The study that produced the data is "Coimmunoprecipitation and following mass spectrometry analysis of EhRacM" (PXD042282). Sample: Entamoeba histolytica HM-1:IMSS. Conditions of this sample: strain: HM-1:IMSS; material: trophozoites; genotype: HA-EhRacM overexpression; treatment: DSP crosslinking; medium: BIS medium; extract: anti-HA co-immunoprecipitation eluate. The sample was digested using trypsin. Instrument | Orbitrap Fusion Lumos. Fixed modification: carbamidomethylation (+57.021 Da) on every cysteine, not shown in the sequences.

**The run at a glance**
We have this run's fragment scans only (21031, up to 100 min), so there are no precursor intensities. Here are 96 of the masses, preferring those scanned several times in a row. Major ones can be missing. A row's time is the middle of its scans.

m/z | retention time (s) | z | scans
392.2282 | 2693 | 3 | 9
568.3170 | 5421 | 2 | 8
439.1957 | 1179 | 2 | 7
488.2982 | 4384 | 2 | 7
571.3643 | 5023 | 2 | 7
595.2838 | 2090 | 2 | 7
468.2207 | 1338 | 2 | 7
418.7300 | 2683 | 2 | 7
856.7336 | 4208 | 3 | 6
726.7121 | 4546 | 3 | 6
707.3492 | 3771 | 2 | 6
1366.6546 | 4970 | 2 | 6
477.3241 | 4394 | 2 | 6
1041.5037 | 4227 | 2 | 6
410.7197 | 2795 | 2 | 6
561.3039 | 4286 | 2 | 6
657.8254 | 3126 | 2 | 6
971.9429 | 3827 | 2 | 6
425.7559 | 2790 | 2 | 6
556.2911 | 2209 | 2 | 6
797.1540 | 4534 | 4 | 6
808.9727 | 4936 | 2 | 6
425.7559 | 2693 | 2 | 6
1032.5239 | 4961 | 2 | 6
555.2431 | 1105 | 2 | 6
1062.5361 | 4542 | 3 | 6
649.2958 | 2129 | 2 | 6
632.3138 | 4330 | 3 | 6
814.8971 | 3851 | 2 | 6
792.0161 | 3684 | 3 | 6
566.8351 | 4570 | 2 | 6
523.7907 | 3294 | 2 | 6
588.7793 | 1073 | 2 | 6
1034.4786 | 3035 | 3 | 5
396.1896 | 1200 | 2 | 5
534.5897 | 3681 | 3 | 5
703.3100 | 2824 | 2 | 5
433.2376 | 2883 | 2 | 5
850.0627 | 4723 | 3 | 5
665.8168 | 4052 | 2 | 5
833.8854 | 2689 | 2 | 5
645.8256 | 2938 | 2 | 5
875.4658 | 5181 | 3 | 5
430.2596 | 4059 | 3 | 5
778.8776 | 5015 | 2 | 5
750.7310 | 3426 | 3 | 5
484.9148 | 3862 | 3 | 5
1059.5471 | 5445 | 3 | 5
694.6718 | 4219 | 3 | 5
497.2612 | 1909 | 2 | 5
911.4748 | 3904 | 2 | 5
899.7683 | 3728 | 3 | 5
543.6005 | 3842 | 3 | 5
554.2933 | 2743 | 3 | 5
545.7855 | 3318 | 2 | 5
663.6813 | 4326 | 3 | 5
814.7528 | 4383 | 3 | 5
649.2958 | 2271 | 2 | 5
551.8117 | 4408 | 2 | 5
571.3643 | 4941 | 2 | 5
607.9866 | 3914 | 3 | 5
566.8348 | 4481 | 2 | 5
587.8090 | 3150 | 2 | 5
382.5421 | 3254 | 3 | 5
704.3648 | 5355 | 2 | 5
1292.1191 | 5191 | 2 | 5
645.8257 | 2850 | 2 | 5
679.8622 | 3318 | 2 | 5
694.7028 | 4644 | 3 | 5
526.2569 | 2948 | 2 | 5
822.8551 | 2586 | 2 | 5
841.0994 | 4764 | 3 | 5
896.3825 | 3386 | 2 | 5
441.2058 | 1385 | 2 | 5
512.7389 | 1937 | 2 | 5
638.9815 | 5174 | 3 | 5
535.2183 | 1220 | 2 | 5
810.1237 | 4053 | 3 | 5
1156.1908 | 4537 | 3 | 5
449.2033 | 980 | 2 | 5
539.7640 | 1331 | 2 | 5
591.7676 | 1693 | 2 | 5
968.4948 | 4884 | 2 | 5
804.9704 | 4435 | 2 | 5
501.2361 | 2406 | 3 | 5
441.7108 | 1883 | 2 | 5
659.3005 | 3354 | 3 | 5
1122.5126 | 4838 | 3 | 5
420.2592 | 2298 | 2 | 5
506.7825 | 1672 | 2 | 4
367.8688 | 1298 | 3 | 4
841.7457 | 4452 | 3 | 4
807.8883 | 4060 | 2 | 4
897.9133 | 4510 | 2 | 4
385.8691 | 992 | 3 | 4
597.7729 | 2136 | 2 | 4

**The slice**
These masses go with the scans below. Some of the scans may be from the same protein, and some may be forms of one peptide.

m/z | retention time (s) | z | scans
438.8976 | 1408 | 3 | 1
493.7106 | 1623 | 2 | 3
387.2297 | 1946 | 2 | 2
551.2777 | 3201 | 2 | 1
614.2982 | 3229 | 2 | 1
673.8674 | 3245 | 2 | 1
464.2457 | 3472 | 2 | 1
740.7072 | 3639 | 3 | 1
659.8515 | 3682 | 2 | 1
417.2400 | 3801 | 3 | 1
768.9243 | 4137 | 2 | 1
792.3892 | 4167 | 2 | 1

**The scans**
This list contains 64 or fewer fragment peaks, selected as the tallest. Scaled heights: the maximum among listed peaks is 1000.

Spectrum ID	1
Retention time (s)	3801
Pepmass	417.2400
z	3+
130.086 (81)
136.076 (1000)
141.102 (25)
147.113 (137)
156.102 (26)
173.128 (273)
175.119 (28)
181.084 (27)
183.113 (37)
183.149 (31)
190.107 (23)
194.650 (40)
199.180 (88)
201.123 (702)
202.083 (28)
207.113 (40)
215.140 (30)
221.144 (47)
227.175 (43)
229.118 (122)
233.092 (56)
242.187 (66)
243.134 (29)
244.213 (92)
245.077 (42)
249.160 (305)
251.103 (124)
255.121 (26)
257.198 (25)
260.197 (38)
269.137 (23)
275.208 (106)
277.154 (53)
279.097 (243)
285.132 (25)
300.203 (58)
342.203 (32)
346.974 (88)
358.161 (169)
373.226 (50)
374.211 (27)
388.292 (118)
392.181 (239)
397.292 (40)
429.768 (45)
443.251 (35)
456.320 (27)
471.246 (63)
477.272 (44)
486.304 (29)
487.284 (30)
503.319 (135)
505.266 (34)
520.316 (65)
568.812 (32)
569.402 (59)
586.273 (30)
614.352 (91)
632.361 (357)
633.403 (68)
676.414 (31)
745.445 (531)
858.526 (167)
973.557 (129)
Leading candidate: IYDIIEDLKK
Estimated confidence: 0.99
Protein: Rab-GAP TBC domain-containing protein (EHI_069260, C4LWL4)
Fragment assignments: 130.09 -> y1-NH3, 136.08 -> immonium Y, 147.11 -> y1, 194.65 -> y3 2+, 199.18 -> internal II-CO, 201.12 -> internal DI-CO, 215.14 -> internal IE-CO, 227.18 -> internal II, 229.12 -> internal DI, 242.19 -> internal LK, 243.13 -> internal IE, 245.08 -> internal ED, 249.16 -> a2, 251.10 -> internal YD-CO, 257.20 -> y2-H2O, 275.21 -> y2, 277.15 -> b2, 279.10 -> internal YD, 342.20 -> internal DII, 358.16 -> internal IED, 373.23 -> y6 2+, 388.29 -> y3, 392.18 -> b3, 429.77 -> y7 2+, 471.25 -> internal DIIE, 477.27 -> a4, 487.28 -> y8 2+, 503.32 -> y4, 505.27 -> b4, 568.81 -> y9 2+, 614.35 -> y5-H2O, 632.36 -> y5, 745.45 -> y6, 858.53 -> y7, 973.56 -> y8

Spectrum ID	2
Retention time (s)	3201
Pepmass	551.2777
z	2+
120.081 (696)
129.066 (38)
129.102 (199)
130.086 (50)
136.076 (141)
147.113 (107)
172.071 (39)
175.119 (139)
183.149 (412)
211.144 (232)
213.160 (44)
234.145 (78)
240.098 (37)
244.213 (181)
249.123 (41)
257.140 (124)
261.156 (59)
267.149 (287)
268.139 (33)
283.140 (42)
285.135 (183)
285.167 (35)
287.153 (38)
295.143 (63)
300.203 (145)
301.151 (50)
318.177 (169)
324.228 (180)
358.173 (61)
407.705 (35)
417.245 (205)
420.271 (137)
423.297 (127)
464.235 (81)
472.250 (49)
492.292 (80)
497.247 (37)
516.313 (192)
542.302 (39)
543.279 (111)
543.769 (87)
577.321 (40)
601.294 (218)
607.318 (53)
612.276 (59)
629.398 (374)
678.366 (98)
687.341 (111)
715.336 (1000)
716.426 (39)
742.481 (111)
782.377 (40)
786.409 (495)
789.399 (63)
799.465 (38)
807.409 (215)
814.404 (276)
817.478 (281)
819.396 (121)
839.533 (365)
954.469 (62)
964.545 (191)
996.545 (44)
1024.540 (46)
Leading candidate: FFETITESK
Estimated confidence: 0.99
Protein: Rab-GAP TBC domain-containing protein (EHI_069260, C4LWL4)
Fragment assignments: 120.08 -> immonium F, 129.10 -> y1-H2O, 130.09 -> y1-NH3, 147.11 -> y1, 234.15 -> y2, 267.15 -> a2, 295.14 -> b2, 464.24 -> y4, 577.32 -> y5, 678.37 -> y6, 789.40 -> y7-H2O, 807.41 -> y7, 954.47 -> y8
Probably co-isolated: VRDTENVPIIVVGNK [z=3] - 261.16 -> y2, 318.18 -> y3, 417.25 -> y4, 472.25 -> b4, 516.31 -> y5, 601.29 -> b5, 629.40 -> y6, 715.34 -> b6, 742.48 -> y7, 814.40 -> b7, 839.53 -> y8, 1024.54 -> b9

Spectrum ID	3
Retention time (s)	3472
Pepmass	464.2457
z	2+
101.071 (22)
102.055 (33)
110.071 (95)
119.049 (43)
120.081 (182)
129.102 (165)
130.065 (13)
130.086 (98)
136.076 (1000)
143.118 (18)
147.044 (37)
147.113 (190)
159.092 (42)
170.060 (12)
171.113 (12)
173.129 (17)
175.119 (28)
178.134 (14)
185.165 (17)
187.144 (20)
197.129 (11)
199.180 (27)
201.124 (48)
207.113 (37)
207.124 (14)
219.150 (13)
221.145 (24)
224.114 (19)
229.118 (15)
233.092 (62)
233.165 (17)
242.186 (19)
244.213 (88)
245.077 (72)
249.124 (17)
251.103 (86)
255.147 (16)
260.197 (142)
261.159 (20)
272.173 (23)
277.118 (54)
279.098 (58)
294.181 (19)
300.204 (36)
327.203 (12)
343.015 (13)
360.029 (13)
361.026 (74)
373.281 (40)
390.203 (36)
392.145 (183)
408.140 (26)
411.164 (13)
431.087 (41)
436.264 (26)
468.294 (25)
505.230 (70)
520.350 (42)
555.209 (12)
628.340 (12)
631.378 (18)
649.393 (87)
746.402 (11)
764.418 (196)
Leading candidate: YDEFIIK
Estimated confidence: 0.99
Protein: Rab-GAP TBC domain-containing protein (EHI_069260, C4LWL4)
Fragment assignments: 102.06 -> immonium E, 120.08 -> immonium F, 129.10 -> y1-H2O, 130.09 -> y1-NH3, 136.08 -> immonium Y, 147.11 -> y1, 233.17 -> internal FI-CO, 242.19 -> y2-H2O, 245.08 -> internal DE, 249.12 -> internal EF-CO, 251.10 -> a2, 260.20 -> y2, 261.16 -> internal FI, 277.12 -> internal EF, 279.10 -> b2, 373.28 -> y3, 390.20 -> internal EFI, 392.15 -> internal DEF, 408.14 -> b3, 505.23 -> internal DEFI, 520.35 -> y4, 555.21 -> b4, 631.38 -> y5-H2O, 649.39 -> y5, 746.40 -> y6-H2O, 764.42 -> y6

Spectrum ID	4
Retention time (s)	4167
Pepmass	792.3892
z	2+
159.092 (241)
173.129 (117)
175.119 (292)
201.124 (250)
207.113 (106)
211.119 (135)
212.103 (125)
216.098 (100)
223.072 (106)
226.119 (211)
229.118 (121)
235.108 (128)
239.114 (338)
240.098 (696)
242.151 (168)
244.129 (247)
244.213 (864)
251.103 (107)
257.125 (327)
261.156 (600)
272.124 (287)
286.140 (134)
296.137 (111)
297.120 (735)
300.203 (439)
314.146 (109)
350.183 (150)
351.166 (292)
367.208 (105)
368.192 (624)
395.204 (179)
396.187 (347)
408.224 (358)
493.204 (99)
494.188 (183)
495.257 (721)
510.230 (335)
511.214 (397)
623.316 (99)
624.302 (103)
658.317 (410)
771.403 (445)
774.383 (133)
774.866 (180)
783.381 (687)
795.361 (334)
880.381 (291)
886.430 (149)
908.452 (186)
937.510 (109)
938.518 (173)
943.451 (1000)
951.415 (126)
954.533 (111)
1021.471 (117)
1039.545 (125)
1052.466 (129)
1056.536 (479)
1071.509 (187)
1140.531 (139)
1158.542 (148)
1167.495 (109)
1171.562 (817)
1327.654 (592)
Leading candidate: QQGVDLGDLYSFNK
Estimated confidence: 0.99
Protein: Rab-GAP TBC domain-containing protein (EHI_069260, C4LWL4)
Fragment assignments: 201.12 -> internal DL-CO, 207.11 -> internal SF-CO, 229.12 -> internal DL, 235.11 -> internal SF, 239.11 -> b2-H2O, 240.10 -> b2-NH3, 244.13 -> y2-NH3, 251.10 -> internal YS, 257.13 -> b2, 261.16 -> y2, 272.12 -> internal GVD, 286.14 -> internal DLG, 296.14 -> b3-H2O, 297.12 -> b3-NH3, 314.15 -> b3, 395.20 -> b4-H2O, 396.19 -> b4-NH3, 408.22 -> y3, 495.26 -> y4, 510.23 -> b5-H2O, 511.21 -> b5-NH3, 623.32 -> b6-H2O, 624.30 -> b6-NH3, 658.32 -> y5, 771.40 -> y6, 783.38 -> prec-H2O 2+, 795.36 -> b8-H2O, 886.43 -> y7, 908.45 -> b9-H2O, 943.45 -> y8, 1056.54 -> y9, 1071.51 -> b10-H2O, 1158.54 -> b11-H2O, 1171.56 -> y10, 1327.65 -> y12

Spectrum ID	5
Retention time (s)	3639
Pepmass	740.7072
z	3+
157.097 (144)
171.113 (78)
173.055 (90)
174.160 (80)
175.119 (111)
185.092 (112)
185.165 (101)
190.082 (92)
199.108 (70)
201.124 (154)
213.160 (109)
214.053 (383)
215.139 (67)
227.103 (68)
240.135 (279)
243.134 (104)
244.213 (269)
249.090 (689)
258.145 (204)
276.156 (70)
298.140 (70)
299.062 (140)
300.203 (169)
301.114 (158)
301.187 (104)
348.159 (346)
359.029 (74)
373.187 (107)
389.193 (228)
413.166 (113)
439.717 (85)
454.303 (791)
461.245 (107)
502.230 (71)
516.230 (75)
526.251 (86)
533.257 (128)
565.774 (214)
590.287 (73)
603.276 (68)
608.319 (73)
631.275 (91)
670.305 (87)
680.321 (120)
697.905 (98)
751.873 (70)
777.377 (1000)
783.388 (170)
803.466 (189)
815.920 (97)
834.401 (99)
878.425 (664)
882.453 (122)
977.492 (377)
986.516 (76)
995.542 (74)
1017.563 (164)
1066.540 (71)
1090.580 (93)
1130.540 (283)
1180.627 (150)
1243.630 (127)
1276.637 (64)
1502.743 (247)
Leading candidate: TM[Oxidation]VIEKPEADIVTPFQEEK
Estimated confidence: 0.99
Protein: WD repeat-containing protein (EHI_006060, C4M2P0)
Fragment assignments: 171.11 -> internal TP-CO, 185.09 -> b2-CH4SO, 185.17 -> internal VI-CO, 199.11 -> internal TP, 201.12 -> internal VT, 213.16 -> internal VI, 215.14 -> internal IE-CO, 227.10 -> internal PE, 243.13 -> internal IE, 249.09 -> b2, 258.15 -> y2-H2O, 276.16 -> y2, 298.14 -> internal PEA, 348.16 -> b3, 373.19 -> internal PFQ, 389.19 -> y6 2+, 413.17 -> internal PEAD, 439.72 -> y7 2+, 461.25 -> b4, 502.23 -> internal PFQE, 516.23 -> y4-NH3, 526.25 -> internal PEADI, 533.26 -> y4, 565.77 -> b10 2+, 590.29 -> b5, 631.28 -> internal PFQEE, 680.32 -> y5, 751.87 -> y13 2+, 777.38 -> y6, 815.92 -> y14 2+, 878.43 -> y7, 977.49 -> y8, 986.52 -> y17 2+, 1066.54 -> b10-CH4SO, 1090.58 -> y9, 1130.54 -> b10, 1243.63 -> b11, 1276.64 -> y11, 1502.74 -> y13

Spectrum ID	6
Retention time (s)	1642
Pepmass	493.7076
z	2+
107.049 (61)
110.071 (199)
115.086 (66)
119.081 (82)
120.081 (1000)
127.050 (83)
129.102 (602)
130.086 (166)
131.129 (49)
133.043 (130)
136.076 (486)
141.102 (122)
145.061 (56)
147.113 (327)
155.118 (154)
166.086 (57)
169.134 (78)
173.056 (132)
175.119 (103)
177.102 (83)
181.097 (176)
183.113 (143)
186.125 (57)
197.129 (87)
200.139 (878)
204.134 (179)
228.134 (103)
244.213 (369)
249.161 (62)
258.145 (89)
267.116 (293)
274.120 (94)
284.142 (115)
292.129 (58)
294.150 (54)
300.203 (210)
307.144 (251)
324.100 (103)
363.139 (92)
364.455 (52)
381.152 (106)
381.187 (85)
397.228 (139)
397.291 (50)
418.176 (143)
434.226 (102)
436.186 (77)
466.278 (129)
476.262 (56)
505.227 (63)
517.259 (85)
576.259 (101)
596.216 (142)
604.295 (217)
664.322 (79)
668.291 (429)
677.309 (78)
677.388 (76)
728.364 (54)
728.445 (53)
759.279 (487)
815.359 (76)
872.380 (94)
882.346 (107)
Leading candidate: NIYCECK
Estimated confidence: 0.99
Protein: Rab-GAP TBC domain-containing protein (EHI_069260, C4LWL4)
Fragment assignments: 129.10 -> y1-H2O, 130.09 -> y1-NH3, 133.04 -> immonium C(cam), 136.08 -> immonium Y, 147.11 -> y1, 200.14 -> a2, 228.13 -> b2, 307.14 -> y2, 418.18 -> y3-H2O, 436.19 -> y3, 596.22 -> y4, 759.28 -> y5

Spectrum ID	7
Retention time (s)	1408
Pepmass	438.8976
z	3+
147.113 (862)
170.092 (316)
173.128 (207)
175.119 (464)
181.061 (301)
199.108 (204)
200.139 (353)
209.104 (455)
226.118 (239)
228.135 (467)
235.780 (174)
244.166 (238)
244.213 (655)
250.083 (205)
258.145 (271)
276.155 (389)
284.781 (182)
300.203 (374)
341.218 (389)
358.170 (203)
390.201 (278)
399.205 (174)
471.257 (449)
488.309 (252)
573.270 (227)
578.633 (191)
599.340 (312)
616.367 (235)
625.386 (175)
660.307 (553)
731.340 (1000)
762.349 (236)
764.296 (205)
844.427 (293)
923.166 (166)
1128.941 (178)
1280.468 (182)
Leading candidate: DKNILASSSHSR
Estimated confidence: 0.99
Protein: WD repeat-containing protein (EHI_006060, C4M2P0)
Fragment assignments: 175.12 -> y1, 226.12 -> b2-H2O, 341.22 -> internal NIL, 358.17 -> b3, 399.21 -> y3, 471.26 -> b4, 573.27 -> y5, 660.31 -> y6, 731.34 -> y7, 844.43 -> y8

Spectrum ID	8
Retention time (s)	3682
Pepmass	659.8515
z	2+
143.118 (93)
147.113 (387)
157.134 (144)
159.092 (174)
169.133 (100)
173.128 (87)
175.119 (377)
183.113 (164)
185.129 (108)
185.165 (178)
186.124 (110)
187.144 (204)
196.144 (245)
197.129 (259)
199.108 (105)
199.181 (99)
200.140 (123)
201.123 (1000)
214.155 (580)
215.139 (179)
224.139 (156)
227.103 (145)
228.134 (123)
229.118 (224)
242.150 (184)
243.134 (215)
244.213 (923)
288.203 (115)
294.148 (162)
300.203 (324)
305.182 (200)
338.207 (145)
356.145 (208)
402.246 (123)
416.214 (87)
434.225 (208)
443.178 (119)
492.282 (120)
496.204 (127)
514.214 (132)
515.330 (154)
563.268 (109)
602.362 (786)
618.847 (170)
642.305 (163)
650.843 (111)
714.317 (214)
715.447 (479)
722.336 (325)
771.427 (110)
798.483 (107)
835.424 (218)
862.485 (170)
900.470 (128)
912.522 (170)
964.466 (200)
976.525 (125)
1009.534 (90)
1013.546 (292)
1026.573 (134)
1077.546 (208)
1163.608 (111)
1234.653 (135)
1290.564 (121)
Leading candidate: QIIELGLEEM[Oxidation]K
Estimated confidence: 0.99
Protein: DNA-directed RNA polymerase II subunit, putative (EHI_178010, C4M554)
Fragment assignments: 147.11 -> y1, 214.16 -> a2, 224.14 -> b2-H2O, 242.15 -> b2, 294.15 -> y2, 338.21 -> b3-NH3, 650.84 -> prec-H2O 2+, 722.34 -> y6, 771.43 -> y7-CH4SO, 835.42 -> y7, 900.47 -> y8-CH4SO, 964.47 -> y8, 1013.55 -> y9-CH4SO, 1077.55 -> y9

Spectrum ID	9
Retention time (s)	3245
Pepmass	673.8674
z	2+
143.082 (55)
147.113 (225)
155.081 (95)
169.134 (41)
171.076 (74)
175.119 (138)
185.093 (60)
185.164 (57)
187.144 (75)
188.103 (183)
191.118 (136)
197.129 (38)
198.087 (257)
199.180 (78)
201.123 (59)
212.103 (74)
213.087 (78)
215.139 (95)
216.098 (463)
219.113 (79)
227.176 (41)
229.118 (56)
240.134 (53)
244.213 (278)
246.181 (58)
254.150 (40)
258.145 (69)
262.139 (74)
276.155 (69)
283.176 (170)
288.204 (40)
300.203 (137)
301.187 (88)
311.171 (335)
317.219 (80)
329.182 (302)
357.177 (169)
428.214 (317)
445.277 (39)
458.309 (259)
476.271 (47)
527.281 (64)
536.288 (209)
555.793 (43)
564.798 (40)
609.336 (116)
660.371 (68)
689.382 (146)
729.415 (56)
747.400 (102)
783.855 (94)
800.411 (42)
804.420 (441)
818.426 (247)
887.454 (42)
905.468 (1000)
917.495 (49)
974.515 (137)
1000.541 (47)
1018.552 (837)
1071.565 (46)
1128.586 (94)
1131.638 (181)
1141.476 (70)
Leading candidate: NTIITGSSDGIIR
Estimated confidence: 0.99
Protein: WD repeat-containing protein (EHI_006060, C4M2P0)
Fragment assignments: 175.12 -> y1, 187.14 -> internal TI-CO, 188.10 -> a2, 197.13 -> internal TI-H2O, 198.09 -> b2-H2O, 199.18 -> internal II-CO, 215.14 -> internal TI, 216.10 -> b2, 227.18 -> internal II, 288.20 -> y2, 301.19 -> a3, 311.17 -> b3-H2O, 329.18 -> b3, 458.31 -> y4, 660.37 -> y6, 747.40 -> y7, 804.42 -> y8, 887.45 -> y9-H2O, 905.47 -> y9, 1000.54 -> y10-H2O, 1018.55 -> y10, 1131.64 -> y11

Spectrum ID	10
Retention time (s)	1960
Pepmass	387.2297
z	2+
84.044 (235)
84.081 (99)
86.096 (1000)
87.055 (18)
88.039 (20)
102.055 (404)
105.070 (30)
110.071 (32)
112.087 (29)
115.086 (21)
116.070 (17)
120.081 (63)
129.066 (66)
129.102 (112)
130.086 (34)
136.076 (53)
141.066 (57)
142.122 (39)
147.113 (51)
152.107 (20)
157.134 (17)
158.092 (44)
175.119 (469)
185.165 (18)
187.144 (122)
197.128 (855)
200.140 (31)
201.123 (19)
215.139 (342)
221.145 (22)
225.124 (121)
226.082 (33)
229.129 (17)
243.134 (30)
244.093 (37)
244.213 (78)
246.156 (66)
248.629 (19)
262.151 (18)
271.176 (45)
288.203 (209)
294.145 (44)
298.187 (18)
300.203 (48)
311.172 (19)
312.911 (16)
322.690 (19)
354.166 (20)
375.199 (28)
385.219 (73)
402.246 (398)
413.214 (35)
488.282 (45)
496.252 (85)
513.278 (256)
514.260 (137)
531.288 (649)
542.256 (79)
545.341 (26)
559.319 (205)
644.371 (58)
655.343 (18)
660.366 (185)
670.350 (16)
Leading candidate: ITALEAR
Estimated confidence: 0.99
Protein: Uncharacterized protein (EHI_199580, C4M769)
Fragment assignments: 84.04 -> immonium E-H2O, 86.10 -> immonium L/I, 102.06 -> immonium E, 112.09 -> immonium R-NH3, 158.09 -> y1-NH3, 175.12 -> y1, 187.14 -> a2, 197.13 -> b2-H2O, 215.14 -> b2, 225.12 -> internal LE-H2O, 229.13 -> y2-NH3, 243.13 -> internal LE, 246.16 -> y2, 375.20 -> y3, 488.28 -> y4, 559.32 -> y5, 660.37 -> y6

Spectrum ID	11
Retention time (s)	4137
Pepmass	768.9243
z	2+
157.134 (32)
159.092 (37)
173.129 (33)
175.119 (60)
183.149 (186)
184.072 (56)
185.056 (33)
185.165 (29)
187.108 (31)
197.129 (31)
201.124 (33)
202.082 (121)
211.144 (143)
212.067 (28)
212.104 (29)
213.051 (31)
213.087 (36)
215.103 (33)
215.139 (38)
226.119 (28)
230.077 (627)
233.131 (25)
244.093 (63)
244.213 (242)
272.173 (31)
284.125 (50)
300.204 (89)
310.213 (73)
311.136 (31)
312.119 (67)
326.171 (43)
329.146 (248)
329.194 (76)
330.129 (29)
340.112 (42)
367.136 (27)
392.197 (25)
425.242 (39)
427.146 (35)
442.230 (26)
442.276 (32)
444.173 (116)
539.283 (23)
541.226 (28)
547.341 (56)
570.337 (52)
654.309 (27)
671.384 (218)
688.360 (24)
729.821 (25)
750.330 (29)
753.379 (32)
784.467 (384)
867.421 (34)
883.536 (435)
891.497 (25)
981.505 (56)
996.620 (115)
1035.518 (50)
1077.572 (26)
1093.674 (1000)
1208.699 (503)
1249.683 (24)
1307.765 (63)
Leading candidate: NDVDPIVITQLGPR
Estimated confidence: 0.99
Protein: DNA-directed RNA polymerase II subunit, putative (EHI_178010, C4M554)
Fragment assignments: 175.12 -> y1, 183.15 -> internal PI-CO, 187.11 -> internal DV-CO, 197.13 -> internal IT-H2O, 202.08 -> a2, 211.14 -> internal PI, 212.07 -> b2-H2O, 213.05 -> b2-NH3, 213.09 -> internal DP, 215.10 -> internal DV, 215.14 -> internal IT, 230.08 -> b2, 272.17 -> y2, 310.21 -> internal PIV, 311.14 -> b3-H2O, 312.12 -> b3-NH3, 326.17 -> internal DPI, 329.15 -> b3, 329.19 -> y3, 330.13 -> internal DVD, 425.24 -> internal VDPI, 427.15 -> b4-NH3, 442.28 -> y4, 444.17 -> b4, 541.23 -> b5, 547.34 -> y10 2+, 570.34 -> y5, 654.31 -> b6, 671.38 -> y6, 753.38 -> b7, 784.47 -> y7, 883.54 -> y8, 996.62 -> y9, 1093.67 -> y10, 1208.70 -> y11, 1307.77 -> y12

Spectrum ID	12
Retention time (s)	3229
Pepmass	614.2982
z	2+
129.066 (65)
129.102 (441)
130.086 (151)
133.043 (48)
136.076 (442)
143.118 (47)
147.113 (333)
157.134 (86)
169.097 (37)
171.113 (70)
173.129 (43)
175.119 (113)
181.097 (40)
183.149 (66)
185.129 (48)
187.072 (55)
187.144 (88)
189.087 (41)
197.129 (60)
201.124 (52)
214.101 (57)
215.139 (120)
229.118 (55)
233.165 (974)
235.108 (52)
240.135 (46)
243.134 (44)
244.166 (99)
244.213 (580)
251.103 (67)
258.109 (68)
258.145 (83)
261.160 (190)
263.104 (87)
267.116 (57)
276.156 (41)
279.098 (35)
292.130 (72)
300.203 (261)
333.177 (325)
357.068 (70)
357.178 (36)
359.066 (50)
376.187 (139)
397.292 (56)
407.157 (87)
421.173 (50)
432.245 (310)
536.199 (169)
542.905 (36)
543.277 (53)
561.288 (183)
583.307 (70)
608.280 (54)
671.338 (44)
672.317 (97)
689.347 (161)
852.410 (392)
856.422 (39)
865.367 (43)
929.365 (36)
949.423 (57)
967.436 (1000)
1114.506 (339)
Leading candidate: LFDYQEVGEK
Estimated confidence: 0.99
Protein: DNA-directed RNA polymerase II subunit, putative (EHI_178010, C4M554)
Fragment assignments: 129.10 -> y1-H2O, 130.09 -> y1-NH3, 136.08 -> immonium Y, 147.11 -> y1, 187.07 -> internal GE, 201.12 -> internal EV-CO, 229.12 -> internal EV, 233.17 -> a2, 235.11 -> internal FD-CO, 251.10 -> internal DY-CO, 258.11 -> internal QE, 258.15 -> y2-H2O, 261.16 -> b2, 263.10 -> internal FD, 276.16 -> y2, 279.10 -> internal DY, 292.13 -> internal YQ, 333.18 -> y3, 357.18 -> internal QEV, 376.19 -> b3, 407.16 -> internal DYQ, 421.17 -> internal YQE, 432.25 -> y4, 536.20 -> internal DYQE, 543.28 -> y5-H2O, 561.29 -> y5, 671.34 -> y6-H2O, 672.32 -> y6-NH3, 689.35 -> y6, 852.41 -> y7, 949.42 -> y8-H2O, 967.44 -> y8, 1114.51 -> y9

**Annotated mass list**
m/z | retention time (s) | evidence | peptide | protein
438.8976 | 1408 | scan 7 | DKNILASSSHSR | WD repeat-containing protein (C4M2P0)
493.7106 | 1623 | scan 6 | NIYCECK | Rab-GAP TBC domain-containing protein (C4LWL4)
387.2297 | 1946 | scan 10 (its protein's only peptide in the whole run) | ITALEAR | Uncharacterized protein (C4M769) (rests on one peptide)
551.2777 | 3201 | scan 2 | FFETITESK | Rab-GAP TBC domain-containing protein (C4LWL4)
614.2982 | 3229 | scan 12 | LFDYQEVGEK | DNA-directed RNA polymerase II subunit, putative (C4M554)
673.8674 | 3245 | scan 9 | NTIITGSSDGIIR | WD repeat-containing protein (C4M2P0)
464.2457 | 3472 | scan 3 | YDEFIIK | Rab-GAP TBC domain-containing protein (C4LWL4)
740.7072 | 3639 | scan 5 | TM[Oxidation]VIEKPEADIVTPFQEEK | WD repeat-containing protein (C4M2P0)
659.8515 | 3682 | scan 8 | QIIELGLEEM[Oxidation]K | DNA-directed RNA polymerase II subunit, putative (C4M554)
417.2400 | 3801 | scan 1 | IYDIIEDLKK | Rab-GAP TBC domain-containing protein (C4LWL4)
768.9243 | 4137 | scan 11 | NDVDPIVITQLGPR | DNA-directed RNA polymerase II subunit, putative (C4M554)
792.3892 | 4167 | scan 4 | QQGVDLGDLYSFNK | Rab-GAP TBC domain-containing protein (C4LWL4)

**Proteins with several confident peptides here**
- Scans 1, 2, 3, 4 and 6: 5 peptides of Rab-GAP TBC domain-containing protein (EHI_069260, C4LWL4). These scans cover residues 43-52, 214-220, 252-258, 313-326 and 331-339 of its 350 residues.
- Scans 5, 7 and 9: 3 peptides of WD repeat-containing protein (EHI_006060, C4M2P0). These scans cover residues 241-253, 281-292 and 318-336 of its 363 residues.
- Scans 8, 11 and 12: 3 peptides of DNA-directed RNA polymerase II subunit, putative (EHI_178010, C4M554). These scans cover residues 126-139, 199-208 and 259-269 of its 283 residues.